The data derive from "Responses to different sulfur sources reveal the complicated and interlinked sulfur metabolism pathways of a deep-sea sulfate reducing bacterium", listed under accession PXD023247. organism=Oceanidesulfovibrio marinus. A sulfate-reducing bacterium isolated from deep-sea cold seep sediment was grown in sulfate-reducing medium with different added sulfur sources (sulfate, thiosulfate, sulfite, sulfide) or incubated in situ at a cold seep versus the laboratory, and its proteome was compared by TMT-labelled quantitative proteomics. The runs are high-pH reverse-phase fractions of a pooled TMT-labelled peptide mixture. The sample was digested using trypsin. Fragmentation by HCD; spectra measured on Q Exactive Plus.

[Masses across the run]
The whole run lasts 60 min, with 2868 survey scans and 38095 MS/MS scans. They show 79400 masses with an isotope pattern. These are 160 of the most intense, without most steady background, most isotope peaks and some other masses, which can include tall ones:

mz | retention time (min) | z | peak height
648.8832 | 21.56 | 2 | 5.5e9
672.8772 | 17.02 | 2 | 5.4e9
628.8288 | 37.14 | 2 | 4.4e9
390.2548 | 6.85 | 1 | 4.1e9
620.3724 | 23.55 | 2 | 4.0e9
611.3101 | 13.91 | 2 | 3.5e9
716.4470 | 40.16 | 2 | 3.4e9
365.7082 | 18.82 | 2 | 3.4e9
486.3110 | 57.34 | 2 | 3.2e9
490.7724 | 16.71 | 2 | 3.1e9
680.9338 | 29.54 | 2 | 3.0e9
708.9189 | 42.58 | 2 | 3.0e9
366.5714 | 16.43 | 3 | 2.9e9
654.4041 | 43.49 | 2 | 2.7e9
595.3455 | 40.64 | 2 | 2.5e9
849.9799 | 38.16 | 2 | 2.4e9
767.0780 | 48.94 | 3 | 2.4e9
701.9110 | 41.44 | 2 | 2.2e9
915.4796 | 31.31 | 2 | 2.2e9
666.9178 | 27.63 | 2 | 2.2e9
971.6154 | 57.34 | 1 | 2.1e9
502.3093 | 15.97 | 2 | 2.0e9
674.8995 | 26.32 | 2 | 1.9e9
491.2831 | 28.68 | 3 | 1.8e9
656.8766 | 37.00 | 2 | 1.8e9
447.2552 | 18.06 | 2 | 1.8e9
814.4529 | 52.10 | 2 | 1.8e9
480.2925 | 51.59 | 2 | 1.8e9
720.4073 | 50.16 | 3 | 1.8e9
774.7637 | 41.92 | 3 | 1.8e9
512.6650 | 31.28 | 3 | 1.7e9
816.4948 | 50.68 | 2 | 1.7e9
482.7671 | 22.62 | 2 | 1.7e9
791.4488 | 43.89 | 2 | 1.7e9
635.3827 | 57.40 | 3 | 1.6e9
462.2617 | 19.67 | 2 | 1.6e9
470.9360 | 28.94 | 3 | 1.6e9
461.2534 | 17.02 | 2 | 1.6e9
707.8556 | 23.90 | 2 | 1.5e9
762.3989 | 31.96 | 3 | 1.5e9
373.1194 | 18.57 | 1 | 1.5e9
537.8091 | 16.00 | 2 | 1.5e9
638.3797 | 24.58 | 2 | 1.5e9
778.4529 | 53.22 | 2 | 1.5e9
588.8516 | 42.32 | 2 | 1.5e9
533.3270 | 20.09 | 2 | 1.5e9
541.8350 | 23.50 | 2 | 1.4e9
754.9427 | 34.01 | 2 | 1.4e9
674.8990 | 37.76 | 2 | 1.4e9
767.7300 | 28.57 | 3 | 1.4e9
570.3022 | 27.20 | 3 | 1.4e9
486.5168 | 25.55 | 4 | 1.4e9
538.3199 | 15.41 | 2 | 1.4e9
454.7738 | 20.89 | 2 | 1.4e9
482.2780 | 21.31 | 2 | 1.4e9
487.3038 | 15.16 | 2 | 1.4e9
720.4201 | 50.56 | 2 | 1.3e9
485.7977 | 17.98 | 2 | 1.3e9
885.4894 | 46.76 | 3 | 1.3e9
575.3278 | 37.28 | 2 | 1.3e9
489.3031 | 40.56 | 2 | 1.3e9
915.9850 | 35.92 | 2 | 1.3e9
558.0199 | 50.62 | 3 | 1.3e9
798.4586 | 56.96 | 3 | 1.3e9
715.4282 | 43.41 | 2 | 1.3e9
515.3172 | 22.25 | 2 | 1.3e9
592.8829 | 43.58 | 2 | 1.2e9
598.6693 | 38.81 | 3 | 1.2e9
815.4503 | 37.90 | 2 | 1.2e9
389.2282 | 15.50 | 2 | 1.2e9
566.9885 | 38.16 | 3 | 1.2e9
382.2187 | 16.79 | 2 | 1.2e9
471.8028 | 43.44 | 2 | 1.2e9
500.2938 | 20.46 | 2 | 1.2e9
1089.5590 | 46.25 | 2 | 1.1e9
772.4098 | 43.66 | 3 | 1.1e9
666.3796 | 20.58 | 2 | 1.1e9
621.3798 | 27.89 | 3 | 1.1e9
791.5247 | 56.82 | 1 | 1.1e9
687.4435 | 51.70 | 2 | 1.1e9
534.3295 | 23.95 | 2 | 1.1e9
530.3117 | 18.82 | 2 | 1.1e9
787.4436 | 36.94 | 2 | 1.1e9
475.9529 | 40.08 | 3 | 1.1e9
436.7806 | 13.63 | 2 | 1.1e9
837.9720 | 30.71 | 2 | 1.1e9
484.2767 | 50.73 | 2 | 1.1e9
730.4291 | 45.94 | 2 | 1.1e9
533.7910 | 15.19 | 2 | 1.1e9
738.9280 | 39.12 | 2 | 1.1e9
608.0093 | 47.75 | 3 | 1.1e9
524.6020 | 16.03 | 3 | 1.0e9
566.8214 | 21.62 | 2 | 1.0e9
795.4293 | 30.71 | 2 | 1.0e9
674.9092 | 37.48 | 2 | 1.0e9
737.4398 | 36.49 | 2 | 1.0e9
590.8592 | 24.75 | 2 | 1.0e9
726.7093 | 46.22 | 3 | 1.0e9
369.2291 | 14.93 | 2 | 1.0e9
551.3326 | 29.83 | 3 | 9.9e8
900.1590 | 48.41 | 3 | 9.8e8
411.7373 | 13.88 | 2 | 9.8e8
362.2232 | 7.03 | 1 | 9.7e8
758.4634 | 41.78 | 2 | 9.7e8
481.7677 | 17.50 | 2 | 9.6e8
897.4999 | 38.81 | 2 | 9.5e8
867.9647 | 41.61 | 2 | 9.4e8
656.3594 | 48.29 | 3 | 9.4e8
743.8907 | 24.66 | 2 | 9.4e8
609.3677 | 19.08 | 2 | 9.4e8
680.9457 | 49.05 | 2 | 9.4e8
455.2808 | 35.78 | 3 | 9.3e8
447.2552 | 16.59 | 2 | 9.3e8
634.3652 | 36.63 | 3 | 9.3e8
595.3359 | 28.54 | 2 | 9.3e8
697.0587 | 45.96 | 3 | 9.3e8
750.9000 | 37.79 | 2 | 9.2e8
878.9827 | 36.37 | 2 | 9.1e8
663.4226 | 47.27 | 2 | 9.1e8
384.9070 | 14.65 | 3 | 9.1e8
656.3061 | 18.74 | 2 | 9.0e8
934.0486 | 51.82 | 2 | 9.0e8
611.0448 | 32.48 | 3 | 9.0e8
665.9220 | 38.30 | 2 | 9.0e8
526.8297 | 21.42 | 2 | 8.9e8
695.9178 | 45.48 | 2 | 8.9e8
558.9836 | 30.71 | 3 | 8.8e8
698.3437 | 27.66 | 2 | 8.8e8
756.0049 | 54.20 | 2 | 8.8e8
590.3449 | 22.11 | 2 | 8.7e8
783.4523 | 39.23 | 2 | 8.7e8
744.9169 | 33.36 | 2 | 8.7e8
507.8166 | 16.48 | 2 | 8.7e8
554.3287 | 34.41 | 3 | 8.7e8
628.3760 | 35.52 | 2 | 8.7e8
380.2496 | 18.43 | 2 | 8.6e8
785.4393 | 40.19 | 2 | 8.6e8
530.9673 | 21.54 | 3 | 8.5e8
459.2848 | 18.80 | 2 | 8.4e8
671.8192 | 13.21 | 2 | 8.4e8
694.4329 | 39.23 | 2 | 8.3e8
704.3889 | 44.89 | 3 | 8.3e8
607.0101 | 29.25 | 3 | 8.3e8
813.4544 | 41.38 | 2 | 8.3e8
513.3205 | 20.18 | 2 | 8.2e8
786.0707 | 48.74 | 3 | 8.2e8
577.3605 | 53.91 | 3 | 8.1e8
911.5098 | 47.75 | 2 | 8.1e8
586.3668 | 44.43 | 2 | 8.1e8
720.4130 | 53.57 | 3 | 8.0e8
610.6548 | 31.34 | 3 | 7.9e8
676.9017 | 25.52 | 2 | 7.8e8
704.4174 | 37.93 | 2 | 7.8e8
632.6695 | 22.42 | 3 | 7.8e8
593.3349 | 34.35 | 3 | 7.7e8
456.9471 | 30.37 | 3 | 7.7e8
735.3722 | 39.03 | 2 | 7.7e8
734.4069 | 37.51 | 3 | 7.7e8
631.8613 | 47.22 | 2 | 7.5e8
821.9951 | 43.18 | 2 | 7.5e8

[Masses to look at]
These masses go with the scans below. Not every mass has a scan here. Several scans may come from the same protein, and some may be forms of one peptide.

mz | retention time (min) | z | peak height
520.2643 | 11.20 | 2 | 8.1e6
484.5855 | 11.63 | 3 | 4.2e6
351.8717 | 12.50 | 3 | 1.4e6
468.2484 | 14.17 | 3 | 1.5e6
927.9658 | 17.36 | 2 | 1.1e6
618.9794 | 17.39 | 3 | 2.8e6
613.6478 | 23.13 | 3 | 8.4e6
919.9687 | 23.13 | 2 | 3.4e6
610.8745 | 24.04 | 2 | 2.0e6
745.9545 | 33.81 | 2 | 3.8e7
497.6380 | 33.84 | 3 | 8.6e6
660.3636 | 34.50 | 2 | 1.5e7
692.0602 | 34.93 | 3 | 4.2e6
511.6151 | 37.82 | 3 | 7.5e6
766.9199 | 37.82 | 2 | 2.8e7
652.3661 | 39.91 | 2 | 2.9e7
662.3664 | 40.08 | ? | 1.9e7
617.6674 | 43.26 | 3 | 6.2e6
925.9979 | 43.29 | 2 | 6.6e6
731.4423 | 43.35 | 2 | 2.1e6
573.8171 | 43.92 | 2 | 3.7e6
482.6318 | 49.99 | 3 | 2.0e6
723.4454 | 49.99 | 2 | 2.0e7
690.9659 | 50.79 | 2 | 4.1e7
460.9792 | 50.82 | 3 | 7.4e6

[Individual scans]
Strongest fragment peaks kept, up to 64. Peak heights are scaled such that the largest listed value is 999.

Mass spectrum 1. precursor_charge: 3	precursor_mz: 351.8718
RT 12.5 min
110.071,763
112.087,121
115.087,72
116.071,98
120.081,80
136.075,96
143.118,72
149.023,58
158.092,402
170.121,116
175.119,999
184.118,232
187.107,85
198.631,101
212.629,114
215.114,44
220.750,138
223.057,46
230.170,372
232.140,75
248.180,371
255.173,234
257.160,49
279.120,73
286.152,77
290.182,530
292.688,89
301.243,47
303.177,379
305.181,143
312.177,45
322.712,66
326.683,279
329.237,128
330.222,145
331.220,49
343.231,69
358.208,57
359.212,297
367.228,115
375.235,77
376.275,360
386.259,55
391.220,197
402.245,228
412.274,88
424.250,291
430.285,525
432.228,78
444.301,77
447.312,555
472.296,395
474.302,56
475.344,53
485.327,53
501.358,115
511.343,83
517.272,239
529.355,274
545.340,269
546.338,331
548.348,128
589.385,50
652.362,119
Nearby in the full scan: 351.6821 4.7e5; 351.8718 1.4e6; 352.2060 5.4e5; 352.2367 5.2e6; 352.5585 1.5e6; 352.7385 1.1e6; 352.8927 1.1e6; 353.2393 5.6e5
Explained peaks:
| m/z | ion |
|---|---|
| 175.12 | y1 |
| 232.14 | y2 |
| 303.18 | y3 |
| 402.25 | y4 |
| 517.27 | y5 |
| 367.23 | b1 |
| 184.12 | b1++ |
| 424.25 | b2 |
| 212.63 | b2++ |
| 652.36 | b4 |
| 326.68 | b4++ |
| 158.09 | y1-NH3 |
| 215.11 | y2-NH3 |
| 286.15 | y3-NH3 |
| 110.07 | imm H |
| 112.09 | imm R-NH3 |
| 230.17 | tag ion |
Candidates:
#1 [TMT6plex]-HGLDVAGR	secure, 99%

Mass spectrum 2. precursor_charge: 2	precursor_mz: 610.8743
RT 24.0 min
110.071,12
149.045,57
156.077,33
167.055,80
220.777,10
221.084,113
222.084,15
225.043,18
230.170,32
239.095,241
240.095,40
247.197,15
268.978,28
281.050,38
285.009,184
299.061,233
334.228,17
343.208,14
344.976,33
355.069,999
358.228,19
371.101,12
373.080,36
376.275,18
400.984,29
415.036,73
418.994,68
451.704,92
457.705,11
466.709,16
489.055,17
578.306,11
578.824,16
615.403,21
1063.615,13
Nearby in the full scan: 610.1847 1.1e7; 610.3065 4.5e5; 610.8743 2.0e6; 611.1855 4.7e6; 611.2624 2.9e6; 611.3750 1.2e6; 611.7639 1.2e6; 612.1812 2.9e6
Explained peaks:
| m/z | ion |
|---|---|
| 376.28 | y1 |
| 615.40 | y4 |
| 358.23 | b1 |
| 230.17 | tag ion |
Candidates:
#1 [TMT6plex]-QFTPAAK[TMT6plex]	probable, 90%

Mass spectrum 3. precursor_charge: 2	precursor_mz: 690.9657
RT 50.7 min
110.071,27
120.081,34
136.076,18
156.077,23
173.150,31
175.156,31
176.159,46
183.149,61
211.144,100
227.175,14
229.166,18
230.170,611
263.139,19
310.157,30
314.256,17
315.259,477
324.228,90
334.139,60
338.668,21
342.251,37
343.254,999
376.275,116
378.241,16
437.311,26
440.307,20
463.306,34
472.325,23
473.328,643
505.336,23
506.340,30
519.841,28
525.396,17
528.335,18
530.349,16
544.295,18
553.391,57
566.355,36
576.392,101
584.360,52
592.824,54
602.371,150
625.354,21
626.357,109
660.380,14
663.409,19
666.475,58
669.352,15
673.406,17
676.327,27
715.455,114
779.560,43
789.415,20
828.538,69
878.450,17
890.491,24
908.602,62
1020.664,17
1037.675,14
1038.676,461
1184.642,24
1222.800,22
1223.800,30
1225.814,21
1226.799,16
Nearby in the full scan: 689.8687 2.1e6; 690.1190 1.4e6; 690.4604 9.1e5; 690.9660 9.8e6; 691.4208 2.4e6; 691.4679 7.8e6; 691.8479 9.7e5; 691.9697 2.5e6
Explained peaks:
| m/z | ion |
|---|---|
| 376.28 | y1 |
| 473.33 | y2 |
| 602.37 | y3 |
| 715.46 | y4 |
| 828.54 | y5 |
| 1038.68 | y7 |
| 519.84 | y7++ |
| 343.25 | b1 |
| 440.31 | b2 |
| 553.39 | b3 |
| 666.48 | b4 |
| 779.56 | b5 |
| 908.60 | b6 |
| 584.36 | y3-H2O |
| 1020.66 | y7-H2O |
| 315.26 | a1 |
| 525.40 | a3 |
| 183.15 | internal-PI-CO |
| 211.14 | internal-PI |
| 227.18 | internal-II |
| 324.23 | internal-PII |
| 437.31 | internal-PIII |
| 566.36 | internal-PIIIE |
| 663.41 | internal-PIIIEP |
| 230.17 | tag ion |
Candidates:
#1 [TMT6plex]-IPIIIEPK[TMT6plex]	secure, 99%

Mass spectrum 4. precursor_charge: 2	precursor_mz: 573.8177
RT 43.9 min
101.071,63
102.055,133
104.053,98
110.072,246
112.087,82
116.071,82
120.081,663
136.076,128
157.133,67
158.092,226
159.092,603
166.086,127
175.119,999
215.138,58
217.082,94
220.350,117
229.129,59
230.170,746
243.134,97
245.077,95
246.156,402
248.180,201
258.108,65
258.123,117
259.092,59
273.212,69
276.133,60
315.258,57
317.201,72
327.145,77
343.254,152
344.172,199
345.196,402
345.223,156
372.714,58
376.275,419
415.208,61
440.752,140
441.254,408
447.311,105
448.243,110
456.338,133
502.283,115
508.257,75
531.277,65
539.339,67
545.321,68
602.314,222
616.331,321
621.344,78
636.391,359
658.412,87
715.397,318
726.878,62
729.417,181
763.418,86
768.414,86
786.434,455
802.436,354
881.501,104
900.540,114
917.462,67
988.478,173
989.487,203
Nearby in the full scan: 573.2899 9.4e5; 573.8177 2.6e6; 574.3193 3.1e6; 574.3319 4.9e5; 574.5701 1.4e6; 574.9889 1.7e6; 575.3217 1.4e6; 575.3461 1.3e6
Explained peaks:
| m/z | ion |
|---|---|
| 175.12 | y1 |
| 545.32 | y4 |
| 802.44 | y6 |
| 345.20 | b1 |
| 531.28 | b2 |
| 602.31 | b3 |
| 715.40 | b4 |
| 786.43 | b5 |
| 158.09 | y1-NH3 |
| 344.17 | y2-NH3 |
| 415.21 | y3-NH3 |
| 317.20 | a1 |
| 112.09 | imm R-NH3 |
| 159.09 | imm W |
| 230.17 | tag ion |
Candidates:
#1 [TMT6plex]-DWALAWR	secure, 99%

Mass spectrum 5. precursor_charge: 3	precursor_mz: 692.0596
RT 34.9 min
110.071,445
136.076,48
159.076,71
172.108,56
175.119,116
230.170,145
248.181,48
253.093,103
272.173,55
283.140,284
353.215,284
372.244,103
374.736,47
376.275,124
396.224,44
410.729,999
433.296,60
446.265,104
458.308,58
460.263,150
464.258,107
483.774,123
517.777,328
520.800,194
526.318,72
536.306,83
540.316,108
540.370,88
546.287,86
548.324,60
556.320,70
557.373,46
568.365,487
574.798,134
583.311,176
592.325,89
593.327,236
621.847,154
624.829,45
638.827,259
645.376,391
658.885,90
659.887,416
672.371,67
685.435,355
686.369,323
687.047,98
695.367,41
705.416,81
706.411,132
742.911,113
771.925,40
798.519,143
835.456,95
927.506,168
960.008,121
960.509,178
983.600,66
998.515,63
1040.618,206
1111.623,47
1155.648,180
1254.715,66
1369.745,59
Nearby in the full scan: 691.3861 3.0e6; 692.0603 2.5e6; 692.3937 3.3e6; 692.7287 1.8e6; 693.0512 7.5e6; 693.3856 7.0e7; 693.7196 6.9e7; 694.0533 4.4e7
Explained peaks:
| m/z | ion |
|---|---|
| 175.12 | y1 |
| 458.31 | y4 |
| 557.37 | y5 |
| 685.44 | y7 |
| 798.52 | y8 |
| 983.60 | y10 |
| 1040.62 | y11 |
| 1155.65 | y12 |
| 1254.72 | y13 |
| 1369.75 | y14 |
| 372.24 | b2 |
| 568.37 | b4 |
| 353.22 | b5++ |
| 410.73 | b6++ |
| 460.26 | b7++ |
| 517.78 | b8++ |
| 546.29 | b9++ |
| 574.80 | b10++ |
| 638.83 | b11++ |
| 695.37 | b12++ |
| 540.37 | a4 |
| 253.09 | internal-HD |
| 110.07 | imm H |
| 230.17 | tag ion |
Candidates:
#1 [TMT6plex]-AAPVHDVDGGQIGAVAVLR	secure, 99%

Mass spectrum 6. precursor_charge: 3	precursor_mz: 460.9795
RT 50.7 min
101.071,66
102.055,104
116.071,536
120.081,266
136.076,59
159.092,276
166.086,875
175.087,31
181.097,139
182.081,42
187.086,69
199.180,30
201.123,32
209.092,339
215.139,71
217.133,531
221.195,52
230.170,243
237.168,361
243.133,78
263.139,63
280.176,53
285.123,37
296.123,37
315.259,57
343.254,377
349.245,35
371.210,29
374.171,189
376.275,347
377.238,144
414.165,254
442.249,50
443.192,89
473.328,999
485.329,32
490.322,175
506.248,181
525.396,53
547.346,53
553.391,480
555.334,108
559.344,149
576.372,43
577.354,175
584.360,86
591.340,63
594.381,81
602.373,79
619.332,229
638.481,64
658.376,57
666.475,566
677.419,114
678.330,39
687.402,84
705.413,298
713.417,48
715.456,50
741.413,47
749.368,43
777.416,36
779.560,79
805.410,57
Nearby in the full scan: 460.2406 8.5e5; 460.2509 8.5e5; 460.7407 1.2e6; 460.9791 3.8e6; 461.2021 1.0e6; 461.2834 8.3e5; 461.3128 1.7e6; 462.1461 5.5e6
Same neutral mass as scan 3, at another charge and at about the same time. Recurring here: scan 3's b1, b3, b4, b5, y1, y2, y3 and y4.
Explained peaks:
| m/z | ion |
|---|---|
| 376.28 | y1 |
| 473.33 | y2 |
| 237.17 | y2++ |
| 602.37 | y3 |
| 715.46 | y4 |
| 343.25 | b1 |
| 553.39 | b3 |
| 666.48 | b4 |
| 779.56 | b5 |
| 584.36 | y3-H2O |
| 315.26 | a1 |
| 525.40 | a3 |
| 638.48 | a4 |
| 102.06 | imm E |
| 230.17 | tag ion |
Candidates:
#1 [TMT6plex]-IPIIIEPK[TMT6plex]	secure, 99%

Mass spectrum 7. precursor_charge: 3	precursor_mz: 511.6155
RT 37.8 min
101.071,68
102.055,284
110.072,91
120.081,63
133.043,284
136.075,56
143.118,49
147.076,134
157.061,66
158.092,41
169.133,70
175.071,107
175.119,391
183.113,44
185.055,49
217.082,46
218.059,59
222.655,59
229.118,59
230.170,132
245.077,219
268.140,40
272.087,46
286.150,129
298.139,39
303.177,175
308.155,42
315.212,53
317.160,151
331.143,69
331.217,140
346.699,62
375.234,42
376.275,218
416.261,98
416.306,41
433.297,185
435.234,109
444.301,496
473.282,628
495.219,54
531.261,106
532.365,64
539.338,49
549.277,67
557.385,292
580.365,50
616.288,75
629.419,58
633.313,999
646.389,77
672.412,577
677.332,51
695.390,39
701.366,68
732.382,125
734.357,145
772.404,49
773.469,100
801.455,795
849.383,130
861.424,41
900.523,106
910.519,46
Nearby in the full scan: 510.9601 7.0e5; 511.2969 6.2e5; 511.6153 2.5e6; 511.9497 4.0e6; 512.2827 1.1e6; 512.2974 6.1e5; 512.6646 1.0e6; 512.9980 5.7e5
Explained peaks:
| m/z | ion |
|---|---|
| 175.12 | y1 |
| 303.18 | y2 |
| 416.26 | y3 |
| 473.28 | y4 |
| 633.31 | y5 |
| 317.16 | y5++ |
| 732.38 | y6 |
| 861.42 | y7 |
| 331.22 | b1 |
| 444.30 | b2 |
| 557.39 | b3 |
| 672.41 | b4 |
| 801.46 | b5 |
| 900.52 | b6 |
| 158.09 | y1-NH3 |
| 286.15 | y2-NH3 |
| 616.29 | y5-NH3 |
| 416.31 | a2 |
| 217.08 | internal-DE-CO |
| 218.06 | internal-C[Carbamidomethyl]G |
| 229.12 | internal-ID |
| 245.08 | internal-DE |
| 331.14 | internal-C[Carbamidomethyl]GI |
| 101.07 | imm Q |
| 102.06 | imm E |
| 133.04 | imm C(cam) |
| 230.17 | tag ion |
Candidates:
#1 [TMT6plex]-TLIDEVC[Carbamidomethyl]GIQR	secure, 99%

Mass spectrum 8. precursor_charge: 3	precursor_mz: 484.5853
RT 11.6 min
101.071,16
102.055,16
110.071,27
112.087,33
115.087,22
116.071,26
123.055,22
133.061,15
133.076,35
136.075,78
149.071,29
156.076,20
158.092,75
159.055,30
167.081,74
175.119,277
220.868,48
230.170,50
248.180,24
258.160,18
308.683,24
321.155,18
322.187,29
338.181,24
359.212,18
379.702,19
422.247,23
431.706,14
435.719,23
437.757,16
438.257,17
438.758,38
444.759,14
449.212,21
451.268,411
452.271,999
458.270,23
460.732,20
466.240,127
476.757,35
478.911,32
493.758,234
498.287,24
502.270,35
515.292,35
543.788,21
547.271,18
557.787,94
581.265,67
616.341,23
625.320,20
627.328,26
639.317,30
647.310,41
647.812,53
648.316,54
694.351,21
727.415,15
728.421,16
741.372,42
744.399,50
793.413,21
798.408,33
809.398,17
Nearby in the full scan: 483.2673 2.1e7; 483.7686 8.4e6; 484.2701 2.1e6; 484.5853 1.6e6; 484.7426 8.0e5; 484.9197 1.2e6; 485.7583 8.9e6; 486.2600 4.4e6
Explained peaks:
| m/z | ion |
|---|---|
| 175.12 | y1 |
| 338.18 | y2 |
| 466.24 | y3 |
| 581.27 | y4 |
| 694.35 | y5 |
| 547.27 | y8++ |
| 359.21 | b1 |
| 258.16 | b2++ |
| 379.70 | b4++ |
| 493.76 | b6++ |
| 557.79 | b7++ |
| 639.32 | b8++ |
| 158.09 | y1-NH3 |
| 321.16 | y2-NH3 |
| 449.21 | y3-NH3 |
| 498.29 | b2-NH3 |
| 627.33 | b3-NH3 |
| 741.37 | b4-NH3 |
| 478.91 | p-NH3+++ |
| 101.07 | imm Q |
| 102.06 | imm E |
| 112.09 | imm R-NH3 |
| 136.08 | imm Y |
| 230.17 | tag ion |
Candidates:
#1 [TMT6plex]-ERENLDQYR	secure, 99%

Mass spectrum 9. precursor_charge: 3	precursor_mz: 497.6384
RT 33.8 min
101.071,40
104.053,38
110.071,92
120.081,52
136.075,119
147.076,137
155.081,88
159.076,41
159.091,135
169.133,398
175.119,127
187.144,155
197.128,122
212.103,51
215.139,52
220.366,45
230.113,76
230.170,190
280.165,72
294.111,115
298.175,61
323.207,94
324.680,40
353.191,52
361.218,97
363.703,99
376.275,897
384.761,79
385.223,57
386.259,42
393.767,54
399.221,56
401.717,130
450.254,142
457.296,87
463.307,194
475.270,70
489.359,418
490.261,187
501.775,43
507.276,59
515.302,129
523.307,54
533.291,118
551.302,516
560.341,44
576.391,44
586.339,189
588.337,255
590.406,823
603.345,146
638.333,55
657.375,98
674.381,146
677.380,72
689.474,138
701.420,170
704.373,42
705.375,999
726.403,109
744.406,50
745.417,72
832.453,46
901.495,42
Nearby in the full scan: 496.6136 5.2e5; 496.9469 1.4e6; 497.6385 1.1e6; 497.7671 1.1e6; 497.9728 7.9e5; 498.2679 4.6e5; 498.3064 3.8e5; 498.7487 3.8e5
Explained peaks:
| m/z | ion |
|---|---|
| 376.28 | y1 |
| 489.36 | y2 |
| 590.41 | y3 |
| 689.47 | y4 |
| 393.77 | y5++ |
| 450.25 | b2 |
| 551.30 | b3 |
| 705.38 | b5 |
| 901.50 | b7 |
| 384.76 | y5-H2O++ |
| 533.29 | b3-H2O |
| 523.31 | a3 |
| 677.38 | a5 |
| 155.08 | internal-PG |
| 169.13 | internal-PV-CO |
| 187.14 | internal-TI-CO |
| 197.13 | internal-PV |
| 215.14 | internal-TI |
| 280.17 | internal-PVT-H2O |
| 298.18 | internal-PVT |
| 136.08 | imm Y |
| 230.17 | tag ion |
Candidates:
#1 [TMT6plex]-GYTPGPVTIK[TMT6plex]	secure, 99%
Another precursor seems to contribute: [TMT6plex]-GVEAASAALESVR, 3+, precursor 496.95. Ions: y1 175.12, y3 361.22, b2 386.26, y4 490.26, b3 515.30, b4 586.34, y5 603.35, b5 657.38, y6 674.38, b6 744.41, y7 745.42, y8 832.45

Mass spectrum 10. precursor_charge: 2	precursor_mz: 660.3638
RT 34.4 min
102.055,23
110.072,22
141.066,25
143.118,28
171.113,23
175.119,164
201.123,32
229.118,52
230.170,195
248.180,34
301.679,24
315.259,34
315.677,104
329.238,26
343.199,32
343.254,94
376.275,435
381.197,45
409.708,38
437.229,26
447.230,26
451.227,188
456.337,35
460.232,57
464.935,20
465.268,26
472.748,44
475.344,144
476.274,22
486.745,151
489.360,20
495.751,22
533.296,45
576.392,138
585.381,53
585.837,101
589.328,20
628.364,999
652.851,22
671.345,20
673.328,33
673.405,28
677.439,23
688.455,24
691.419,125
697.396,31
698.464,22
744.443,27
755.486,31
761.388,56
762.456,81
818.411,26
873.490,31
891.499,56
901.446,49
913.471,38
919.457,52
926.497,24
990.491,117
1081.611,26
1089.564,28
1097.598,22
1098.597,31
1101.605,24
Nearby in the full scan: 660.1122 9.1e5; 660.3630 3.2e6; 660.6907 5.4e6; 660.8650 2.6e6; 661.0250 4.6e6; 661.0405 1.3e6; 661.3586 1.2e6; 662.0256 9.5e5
Explained peaks:
| m/z | ion |
|---|---|
| 175.12 | y1 |
| 343.25 | b1 |
| 456.34 | b2 |
| 585.38 | b3 |
| 698.46 | b4 |
| 755.49 | b5 |
| 671.35 | y6-CH4SO |
| 913.47 | y8-CH4SO |
| 1081.61 | b8-CH4SO |
| 315.26 | a1 |
| 628.36 | p-CH4SO++ |
| 102.06 | imm E |
| 230.17 | tag ion |
Candidates:
#1 [TMT6plex]-LIELGM[Oxidation]QDR	probable, 90%

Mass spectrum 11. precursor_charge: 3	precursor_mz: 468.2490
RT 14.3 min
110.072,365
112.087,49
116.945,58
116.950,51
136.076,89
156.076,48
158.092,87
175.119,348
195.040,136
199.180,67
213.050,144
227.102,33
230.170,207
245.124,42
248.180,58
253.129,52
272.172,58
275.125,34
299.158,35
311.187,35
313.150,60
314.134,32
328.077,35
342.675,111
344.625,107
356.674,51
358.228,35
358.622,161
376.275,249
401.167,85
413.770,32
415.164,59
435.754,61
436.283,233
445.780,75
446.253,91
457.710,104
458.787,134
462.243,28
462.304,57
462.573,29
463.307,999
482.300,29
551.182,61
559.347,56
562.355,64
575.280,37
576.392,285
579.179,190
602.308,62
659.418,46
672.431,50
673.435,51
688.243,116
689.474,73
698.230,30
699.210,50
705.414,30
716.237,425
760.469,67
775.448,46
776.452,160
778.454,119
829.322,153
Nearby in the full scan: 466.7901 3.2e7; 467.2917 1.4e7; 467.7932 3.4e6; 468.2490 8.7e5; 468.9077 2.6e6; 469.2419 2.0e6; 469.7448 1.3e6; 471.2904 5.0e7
Explained peaks:
| m/z | ion |
|---|---|
| 376.28 | y1 |
| 562.36 | y2 |
| 358.23 | b1 |
| 575.28 | b3 |
| 356.67 | b4++ |
| 462.24 | p-H2O+++ |
| 462.57 | p-NH3+++ |
| 110.07 | imm H |
| 230.17 | tag ion |
Candidates:
#1 [TMT6plex]-QC[Carbamidomethyl]GHEWK[TMT6plex]	favoured, 65%

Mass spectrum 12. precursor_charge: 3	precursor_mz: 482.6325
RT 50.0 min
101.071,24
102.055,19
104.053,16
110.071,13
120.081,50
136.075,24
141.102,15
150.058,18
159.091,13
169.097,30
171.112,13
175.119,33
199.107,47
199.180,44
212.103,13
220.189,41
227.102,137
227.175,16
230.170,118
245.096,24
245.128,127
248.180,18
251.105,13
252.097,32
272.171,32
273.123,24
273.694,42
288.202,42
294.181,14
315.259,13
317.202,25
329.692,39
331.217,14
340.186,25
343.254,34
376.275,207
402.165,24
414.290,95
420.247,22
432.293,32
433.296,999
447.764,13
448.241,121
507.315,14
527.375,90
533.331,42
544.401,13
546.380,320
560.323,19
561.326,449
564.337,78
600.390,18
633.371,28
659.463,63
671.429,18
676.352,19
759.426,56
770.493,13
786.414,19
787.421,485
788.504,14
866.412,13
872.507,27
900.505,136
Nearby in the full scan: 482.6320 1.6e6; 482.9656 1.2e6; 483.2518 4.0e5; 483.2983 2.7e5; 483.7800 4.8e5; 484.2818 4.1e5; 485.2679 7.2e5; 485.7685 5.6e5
Explained peaks:
| m/z | ion |
|---|---|
| 376.28 | y1 |
| 433.30 | y2 |
| 546.38 | y3 |
| 273.69 | y3++ |
| 659.46 | y4 |
| 788.50 | y5 |
| 317.20 | b1 |
| 448.24 | b2 |
| 561.33 | b3 |
| 787.42 | b5 |
| 900.51 | b6 |
| 770.49 | y5-H2O |
| 420.25 | a2 |
| 533.33 | a3 |
| 759.43 | a5 |
| 872.51 | a6 |
| 171.11 | internal-LG |
| 199.11 | internal-PE-CO |
| 199.18 | internal-LL-CO |
| 227.10 | internal-PE |
| 227.18 | internal-LL |
| 340.19 | internal-LPE |
| 102.06 | imm E |
| 104.05 | imm M |
| 230.17 | tag ion |
Candidates:
#1 [TMT6plex]-SMLPELLGK[TMT6plex]	secure, 99%

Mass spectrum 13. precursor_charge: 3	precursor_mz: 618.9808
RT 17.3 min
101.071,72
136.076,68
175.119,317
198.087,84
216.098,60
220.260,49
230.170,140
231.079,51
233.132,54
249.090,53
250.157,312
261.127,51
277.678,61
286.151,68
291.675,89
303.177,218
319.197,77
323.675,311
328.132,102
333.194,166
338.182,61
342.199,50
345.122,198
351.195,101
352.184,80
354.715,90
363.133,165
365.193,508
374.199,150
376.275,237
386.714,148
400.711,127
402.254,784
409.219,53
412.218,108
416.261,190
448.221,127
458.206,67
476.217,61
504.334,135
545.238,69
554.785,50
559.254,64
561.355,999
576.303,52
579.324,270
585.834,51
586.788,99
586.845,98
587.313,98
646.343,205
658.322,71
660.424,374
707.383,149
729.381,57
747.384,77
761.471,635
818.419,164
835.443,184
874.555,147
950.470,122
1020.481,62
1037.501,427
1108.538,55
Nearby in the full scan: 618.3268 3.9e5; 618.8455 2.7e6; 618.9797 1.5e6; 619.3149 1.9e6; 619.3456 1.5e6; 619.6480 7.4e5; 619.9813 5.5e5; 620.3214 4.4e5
Explained peaks:
| m/z | ion |
|---|---|
| 175.12 | y1 |
| 303.18 | y2 |
| 416.26 | y3 |
| 579.32 | y4 |
| 707.38 | y5 |
| 835.44 | y6 |
| 950.47 | y7 |
| 1037.50 | y8 |
| 1108.54 | y9 |
| 402.25 | b2 |
| 646.34 | b4 |
| 747.38 | b5 |
| 818.42 | b6 |
| 1020.48 | b8 |
| 286.15 | y2-NH3 |
| 729.38 | b5-H2O |
| 101.07 | imm Q |
| 136.08 | imm Y |
| 230.17 | tag ion |
Candidates:
#1 [TMT6plex]-TAPM[Oxidation]TASDQQYIQR	secure, 99%

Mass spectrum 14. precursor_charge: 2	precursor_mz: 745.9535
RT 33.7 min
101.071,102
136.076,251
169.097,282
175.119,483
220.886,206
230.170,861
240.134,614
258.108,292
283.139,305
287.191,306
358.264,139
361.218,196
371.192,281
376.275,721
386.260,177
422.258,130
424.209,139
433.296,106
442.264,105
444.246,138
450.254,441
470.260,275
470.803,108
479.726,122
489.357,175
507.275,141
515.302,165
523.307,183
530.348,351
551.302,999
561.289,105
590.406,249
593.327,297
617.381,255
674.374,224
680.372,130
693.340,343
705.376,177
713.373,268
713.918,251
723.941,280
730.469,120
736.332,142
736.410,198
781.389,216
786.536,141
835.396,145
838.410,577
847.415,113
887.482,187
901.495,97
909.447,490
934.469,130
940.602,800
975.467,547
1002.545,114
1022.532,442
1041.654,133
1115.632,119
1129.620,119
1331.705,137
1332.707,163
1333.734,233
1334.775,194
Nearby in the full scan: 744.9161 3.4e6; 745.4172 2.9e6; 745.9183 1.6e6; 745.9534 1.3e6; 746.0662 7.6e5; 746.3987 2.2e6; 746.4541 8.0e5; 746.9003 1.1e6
Same neutral mass as scan 9, in a different charge state and at about the same time. Recurring here: scan 9's b2, b3, b5, b7, y1, y2 and y3.
Explained peaks:
| m/z | ion |
|---|---|
| 376.28 | y1 |
| 489.36 | y2 |
| 590.41 | y3 |
| 940.60 | y7 |
| 470.80 | y7++ |
| 1041.65 | y8 |
| 287.19 | b1 |
| 450.25 | b2 |
| 551.30 | b3 |
| 705.38 | b5 |
| 901.50 | b7 |
| 1002.55 | b8 |
| 1115.63 | b9 |
| 358.26 | y1-H2O |
| 422.26 | a2 |
| 523.31 | a3 |
| 136.08 | imm Y |
| 230.17 | tag ion |
Candidates:
#1 [TMT6plex]-GYTPGPVTIK[TMT6plex]	secure, 99%

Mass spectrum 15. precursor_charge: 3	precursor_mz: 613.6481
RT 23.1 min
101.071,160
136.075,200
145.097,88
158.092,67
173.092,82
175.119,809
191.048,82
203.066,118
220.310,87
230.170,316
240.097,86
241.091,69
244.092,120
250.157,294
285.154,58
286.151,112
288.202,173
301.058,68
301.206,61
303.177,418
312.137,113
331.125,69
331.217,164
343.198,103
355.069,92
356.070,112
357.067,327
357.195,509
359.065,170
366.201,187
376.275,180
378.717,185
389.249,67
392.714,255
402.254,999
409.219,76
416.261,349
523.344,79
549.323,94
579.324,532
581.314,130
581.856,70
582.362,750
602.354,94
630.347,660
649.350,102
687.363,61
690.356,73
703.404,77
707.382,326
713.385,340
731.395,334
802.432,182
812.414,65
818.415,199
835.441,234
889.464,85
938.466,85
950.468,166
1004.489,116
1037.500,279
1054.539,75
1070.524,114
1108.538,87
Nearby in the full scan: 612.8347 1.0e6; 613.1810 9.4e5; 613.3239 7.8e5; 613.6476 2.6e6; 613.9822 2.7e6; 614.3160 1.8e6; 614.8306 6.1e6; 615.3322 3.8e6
Against scan 13, this peptide measures about 16.00 Da lighter. The peaks in common include scan 13's y2, y3, y4, y5, y6, y7, y8 and y9. Shifted by that mass: scan 13's b4 to 630.35, b5 to 731.40, b6 to 802.43, b8 to 1004.49.
Explained peaks:
| m/z | ion |
|---|---|
| 175.12 | y1 |
| 303.18 | y2 |
| 416.26 | y3 |
| 579.32 | y4 |
| 707.38 | y5 |
| 835.44 | y6 |
| 950.47 | y7 |
| 1037.50 | y8 |
| 1108.54 | y9 |
| 331.22 | b1 |
| 402.25 | b2 |
| 630.35 | b4 |
| 731.40 | b5 |
| 802.43 | b6 |
| 889.46 | b7 |
| 1004.49 | b8 |
| 158.09 | y1-NH3 |
| 286.15 | y2-NH3 |
| 690.36 | y5-NH3 |
| 818.42 | y6-NH3 |
| 713.39 | b5-H2O |
| 602.35 | a4 |
| 703.40 | a5 |
| 145.10 | internal-TA-CO |
| 173.09 | internal-TA |
| 203.07 | internal-SD |
| 244.09 | internal-DQ |
| 331.13 | internal-SDQ |
| 101.07 | imm Q |
| 136.08 | imm Y |
| 230.17 | tag ion |
Candidates:
#1 [TMT6plex]-TAPMTASDQQYIQR	secure, 99%

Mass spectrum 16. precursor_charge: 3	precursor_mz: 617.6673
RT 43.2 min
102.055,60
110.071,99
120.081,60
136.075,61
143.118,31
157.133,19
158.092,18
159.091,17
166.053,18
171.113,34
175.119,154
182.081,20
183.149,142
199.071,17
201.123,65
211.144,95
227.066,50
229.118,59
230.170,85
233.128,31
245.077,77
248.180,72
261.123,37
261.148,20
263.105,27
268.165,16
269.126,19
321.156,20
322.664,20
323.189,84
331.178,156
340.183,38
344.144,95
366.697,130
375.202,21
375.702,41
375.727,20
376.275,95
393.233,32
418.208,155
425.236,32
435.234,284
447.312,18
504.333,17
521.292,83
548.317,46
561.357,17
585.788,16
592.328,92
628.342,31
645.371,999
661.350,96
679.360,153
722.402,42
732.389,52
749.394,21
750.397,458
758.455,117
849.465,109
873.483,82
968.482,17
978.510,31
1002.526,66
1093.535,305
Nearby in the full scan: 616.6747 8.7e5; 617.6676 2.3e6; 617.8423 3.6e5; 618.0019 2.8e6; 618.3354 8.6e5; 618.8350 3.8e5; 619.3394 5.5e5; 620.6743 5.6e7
Explained peaks:
| m/z | ion |
|---|---|
| 175.12 | y1 |
| 435.23 | y3 |
| 548.32 | y4 |
| 645.37 | y5 |
| 323.19 | y5++ |
| 758.46 | y6 |
| 873.48 | y7 |
| 1002.53 | y8 |
| 393.23 | b1 |
| 521.29 | b2 |
| 592.33 | b3 |
| 679.36 | b4 |
| 750.40 | b5 |
| 849.47 | b6 |
| 978.51 | b7 |
| 1093.54 | b8 |
| 158.09 | y1-NH3 |
| 321.16 | y2-NH3 |
| 418.21 | y3-NH3 |
| 628.34 | y5-NH3 |
| 661.35 | b4-H2O |
| 732.39 | b5-H2O |
| 722.40 | a5 |
| 143.12 | internal-AV-CO |
| 171.11 | internal-AV |
| 183.15 | internal-IP-CO |
| 201.12 | internal-VE-CO |
| 211.14 | internal-IP |
| 227.07 | internal-ED-H2O |
| 229.12 | internal-VE |
| 233.13 | internal-PY-CO |
| 245.08 | internal-ED |
| 261.12 | internal-PY |
| 344.14 | internal-VED |
| 102.06 | imm E |
| 136.08 | imm Y |
| 230.17 | tag ion |
Candidates:
#1 [TMT6plex]-YQASAVEDIPLPYR	secure, 99%

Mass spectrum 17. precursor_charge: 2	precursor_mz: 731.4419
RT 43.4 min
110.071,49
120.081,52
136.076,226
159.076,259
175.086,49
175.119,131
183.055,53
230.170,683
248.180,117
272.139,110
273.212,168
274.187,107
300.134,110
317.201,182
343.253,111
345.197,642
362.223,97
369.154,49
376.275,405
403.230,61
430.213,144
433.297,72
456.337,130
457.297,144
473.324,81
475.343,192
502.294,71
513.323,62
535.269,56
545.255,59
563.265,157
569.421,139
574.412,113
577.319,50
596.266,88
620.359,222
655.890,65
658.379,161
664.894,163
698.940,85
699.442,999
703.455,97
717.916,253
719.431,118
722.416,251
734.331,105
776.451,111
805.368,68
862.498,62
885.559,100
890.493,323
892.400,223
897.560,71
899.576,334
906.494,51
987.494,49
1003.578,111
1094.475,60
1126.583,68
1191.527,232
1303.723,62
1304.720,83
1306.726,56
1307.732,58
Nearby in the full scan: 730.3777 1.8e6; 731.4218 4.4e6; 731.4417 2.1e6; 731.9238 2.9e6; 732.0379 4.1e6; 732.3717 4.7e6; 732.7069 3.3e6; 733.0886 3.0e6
Relative to scan 12, this peptide measures about 15.99 Da heavier. The peaks in common include scan 12's b1, y1 and y2. Shifted by that mass: that scan's b3 to 577.32.
Explained peaks:
| m/z | ion |
|---|---|
| 376.28 | y1 |
| 433.30 | y2 |
| 885.56 | y6 |
| 317.20 | b1 |
| 577.32 | b3 |
| 513.32 | b3-CH4SO |
| 699.44 | p-CH4SO++ |
| 230.17 | tag ion |
Candidates:
#1 [TMT6plex]-SM[Oxidation]LPELLGK[TMT6plex]	probable, 90%

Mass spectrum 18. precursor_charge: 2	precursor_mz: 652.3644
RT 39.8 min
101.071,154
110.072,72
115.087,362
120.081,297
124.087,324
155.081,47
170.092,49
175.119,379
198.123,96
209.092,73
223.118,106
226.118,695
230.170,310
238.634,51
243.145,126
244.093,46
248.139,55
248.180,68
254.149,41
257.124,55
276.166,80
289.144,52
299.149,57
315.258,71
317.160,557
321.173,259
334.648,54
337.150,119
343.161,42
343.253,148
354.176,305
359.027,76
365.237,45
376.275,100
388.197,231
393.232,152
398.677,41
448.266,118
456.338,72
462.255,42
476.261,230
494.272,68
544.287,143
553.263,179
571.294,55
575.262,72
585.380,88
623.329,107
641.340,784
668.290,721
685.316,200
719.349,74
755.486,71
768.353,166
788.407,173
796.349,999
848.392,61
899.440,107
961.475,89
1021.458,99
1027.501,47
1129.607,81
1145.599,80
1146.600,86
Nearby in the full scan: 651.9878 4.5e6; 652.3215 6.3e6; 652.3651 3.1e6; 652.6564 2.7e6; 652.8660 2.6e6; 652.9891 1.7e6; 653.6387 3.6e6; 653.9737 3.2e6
Compared with scan 10, the neutral mass is about 16.00 Da lighter. Recurring here: that scan's b1, b2, b3, b5 and y1.
Explained peaks:
| m/z | ion |
|---|---|
| 175.12 | y1 |
| 719.35 | y6 |
| 848.39 | y7 |
| 961.48 | y8 |
| 343.25 | b1 |
| 456.34 | b2 |
| 585.38 | b3 |
| 755.49 | b5 |
| 1129.61 | b8 |
| 315.26 | a1 |
| 101.07 | imm Q |
| 230.17 | tag ion |
Candidates:
#1 [TMT6plex]-LIELGMQDR	probable, 90%

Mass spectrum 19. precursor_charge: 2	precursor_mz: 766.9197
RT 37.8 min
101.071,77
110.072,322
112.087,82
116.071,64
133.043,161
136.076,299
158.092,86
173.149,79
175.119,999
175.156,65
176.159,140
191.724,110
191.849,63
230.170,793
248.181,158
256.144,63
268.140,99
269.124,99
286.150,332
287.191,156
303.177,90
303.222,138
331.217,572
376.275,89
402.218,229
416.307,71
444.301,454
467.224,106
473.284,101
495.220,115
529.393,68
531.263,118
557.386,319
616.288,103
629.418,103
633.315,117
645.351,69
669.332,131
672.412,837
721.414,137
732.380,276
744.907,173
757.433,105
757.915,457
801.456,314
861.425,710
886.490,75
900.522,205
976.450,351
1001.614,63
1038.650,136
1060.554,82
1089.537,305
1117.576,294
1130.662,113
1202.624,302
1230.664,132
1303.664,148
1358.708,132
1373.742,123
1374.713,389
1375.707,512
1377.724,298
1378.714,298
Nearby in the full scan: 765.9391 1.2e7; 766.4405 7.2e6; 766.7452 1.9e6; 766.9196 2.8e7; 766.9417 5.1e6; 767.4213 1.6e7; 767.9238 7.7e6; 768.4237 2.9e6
The same neutral mass as scan 7, at another charge and at about the same time. Shared peaks include that scan's b5, b6, y1, y2, y4, y5, y6 and y7.
Explained peaks:
| m/z | ion |
|---|---|
| 175.12 | y1 |
| 303.18 | y2 |
| 473.28 | y4 |
| 633.32 | y5 |
| 732.38 | y6 |
| 861.43 | y7 |
| 976.45 | y8 |
| 1089.54 | y9 |
| 1202.62 | y10 |
| 331.22 | b1 |
| 444.30 | b2 |
| 557.39 | b3 |
| 672.41 | b4 |
| 801.46 | b5 |
| 900.52 | b6 |
| 1060.55 | b7 |
| 1117.58 | b8 |
| 1230.66 | b9 |
| 1358.71 | b10 |
| 158.09 | y1-NH3 |
| 286.15 | y2-NH3 |
| 616.29 | y5-NH3 |
| 303.22 | a1 |
| 416.31 | a2 |
| 529.39 | a3 |
| 757.92 | p-H2O++ |
| 101.07 | imm Q |
| 112.09 | imm R-NH3 |
| 133.04 | imm C(cam) |
| 230.17 | tag ion |
Candidates:
#1 [TMT6plex]-TLIDEVC[Carbamidomethyl]GIQR	secure, 99%

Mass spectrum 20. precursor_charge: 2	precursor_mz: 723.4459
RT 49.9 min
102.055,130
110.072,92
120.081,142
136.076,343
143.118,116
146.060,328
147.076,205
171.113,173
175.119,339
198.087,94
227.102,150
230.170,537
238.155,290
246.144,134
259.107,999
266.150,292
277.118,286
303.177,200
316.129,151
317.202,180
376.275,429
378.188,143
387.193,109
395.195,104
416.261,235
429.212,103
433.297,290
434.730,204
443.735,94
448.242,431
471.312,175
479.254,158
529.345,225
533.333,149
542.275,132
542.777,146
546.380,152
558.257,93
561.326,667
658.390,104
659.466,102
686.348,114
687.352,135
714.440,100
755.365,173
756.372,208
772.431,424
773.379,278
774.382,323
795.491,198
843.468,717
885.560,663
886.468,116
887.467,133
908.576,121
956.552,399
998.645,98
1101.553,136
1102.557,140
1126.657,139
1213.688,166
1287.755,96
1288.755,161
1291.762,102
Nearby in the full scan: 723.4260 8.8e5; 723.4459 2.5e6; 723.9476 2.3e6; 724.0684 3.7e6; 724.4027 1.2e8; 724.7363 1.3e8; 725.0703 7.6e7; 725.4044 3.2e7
Same neutral mass as scan 12, in a different charge state and at about the same time. Shared peaks include scan 12's b1, b2, b3, y1, y2, y3 and y4.
Explained peaks:
| m/z | ion |
|---|---|
| 376.28 | y1 |
| 433.30 | y2 |
| 546.38 | y3 |
| 659.47 | y4 |
| 885.56 | y6 |
| 998.65 | y7 |
| 317.20 | b1 |
| 448.24 | b2 |
| 561.33 | b3 |
| 533.33 | a3 |
| 714.44 | p-H2O++ |
| 102.06 | imm E |
| 230.17 | tag ion |
Candidates:
#1 [TMT6plex]-SMLPELLGK[TMT6plex]	secure, 99%

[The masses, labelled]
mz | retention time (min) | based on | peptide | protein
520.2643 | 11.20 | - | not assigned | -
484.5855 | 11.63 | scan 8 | [TMT6plex]-ERENLDQYR | histidine kinase (A0ABX6NG36)
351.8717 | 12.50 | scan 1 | [TMT6plex]-HGLDVAGR | Molybdopterin-guanine dinucleotide biosynthesis protein MobB (A0A6P1ZEX9)
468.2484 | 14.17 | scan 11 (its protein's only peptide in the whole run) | [TMT6plex]-QC[Carbamidomethyl]GHEWK[TMT6plex] (uncertain) | DUF2007 domain-containing protein (A0ABX6NFS3), if the peptide is right (rests on one peptide)
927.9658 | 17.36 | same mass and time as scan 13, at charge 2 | [TMT6plex]-TAPM[Oxidation]TASDQQYIQR | prmA
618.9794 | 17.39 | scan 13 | [TMT6plex]-TAPM[Oxidation]TASDQQYIQR | prmA
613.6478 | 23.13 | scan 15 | [TMT6plex]-TAPMTASDQQYIQR | prmA
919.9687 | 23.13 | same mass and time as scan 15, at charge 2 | [TMT6plex]-TAPMTASDQQYIQR | prmA
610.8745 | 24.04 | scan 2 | [TMT6plex]-QFTPAAK[TMT6plex] | histidine kinase (A0ABX6NG36)
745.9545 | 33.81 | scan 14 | [TMT6plex]-GYTPGPVTIK[TMT6plex] | Molybdopterin-guanine dinucleotide biosynthesis protein MobB (A0A6P1ZEX9)
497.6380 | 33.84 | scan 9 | [TMT6plex]-GYTPGPVTIK[TMT6plex] | Molybdopterin-guanine dinucleotide biosynthesis protein MobB (A0A6P1ZEX9)
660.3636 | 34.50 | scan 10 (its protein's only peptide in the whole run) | [TMT6plex]-LIELGM[Oxidation]QDR | ddl (rests on one peptide)
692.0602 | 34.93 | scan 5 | [TMT6plex]-AAPVHDVDGGQIGAVAVLR | histidine kinase (A0ABX6NG36)
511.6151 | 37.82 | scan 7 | [TMT6plex]-TLIDEVC[Carbamidomethyl]GIQR | histidine kinase (A0ABX6NG36)
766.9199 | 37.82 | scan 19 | [TMT6plex]-TLIDEVC[Carbamidomethyl]GIQR | histidine kinase (A0ABX6NG36)
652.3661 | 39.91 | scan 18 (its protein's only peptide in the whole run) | [TMT6plex]-LIELGMQDR | ddl (rests on one peptide)
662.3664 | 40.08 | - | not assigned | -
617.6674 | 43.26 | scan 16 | [TMT6plex]-YQASAVEDIPLPYR | histidine kinase (A0ABX6NG36)
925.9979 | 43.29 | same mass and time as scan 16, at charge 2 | [TMT6plex]-YQASAVEDIPLPYR | histidine kinase (A0ABX6NG36)
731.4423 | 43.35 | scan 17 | [TMT6plex]-SM[Oxidation]LPELLGK[TMT6plex] | histidine kinase (A0ABX6NG36)
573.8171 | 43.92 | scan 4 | [TMT6plex]-DWALAWR | prmA
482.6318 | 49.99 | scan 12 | [TMT6plex]-SMLPELLGK[TMT6plex] | histidine kinase (A0ABX6NG36)
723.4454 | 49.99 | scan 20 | [TMT6plex]-SMLPELLGK[TMT6plex] | histidine kinase (A0ABX6NG36)
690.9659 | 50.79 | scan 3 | [TMT6plex]-IPIIIEPK[TMT6plex] | prmA
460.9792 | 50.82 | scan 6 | [TMT6plex]-IPIIIEPK[TMT6plex] | prmA

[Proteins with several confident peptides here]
- Scans 1, 9 and 14: 2 peptides of Molybdopterin-guanine dinucleotide biosynthesis protein MobB (DQK91_14545, A0A6P1ZEX9). These scans cover residues 40-47 and 221-230 of its 232 residues.
- Scans 2, 5, 7, 8, 12, 16, 17, 19 and 20: 6 peptides of histidine kinase (E8L03_08725, A0ABX6NG36). These scans cover residues 52-60, 248-256, 361-374, 745-751, 1218-1236 and 1339-1349 of its 1629 residues.
- Scans 3, 4, 6, 13 and 15: 3 peptides of Ribosomal protein L11 methyltransferase (prmA, A0ABX6ND59). These scans cover residues 6-19, 91-97 and 129-136 of its 339 residues.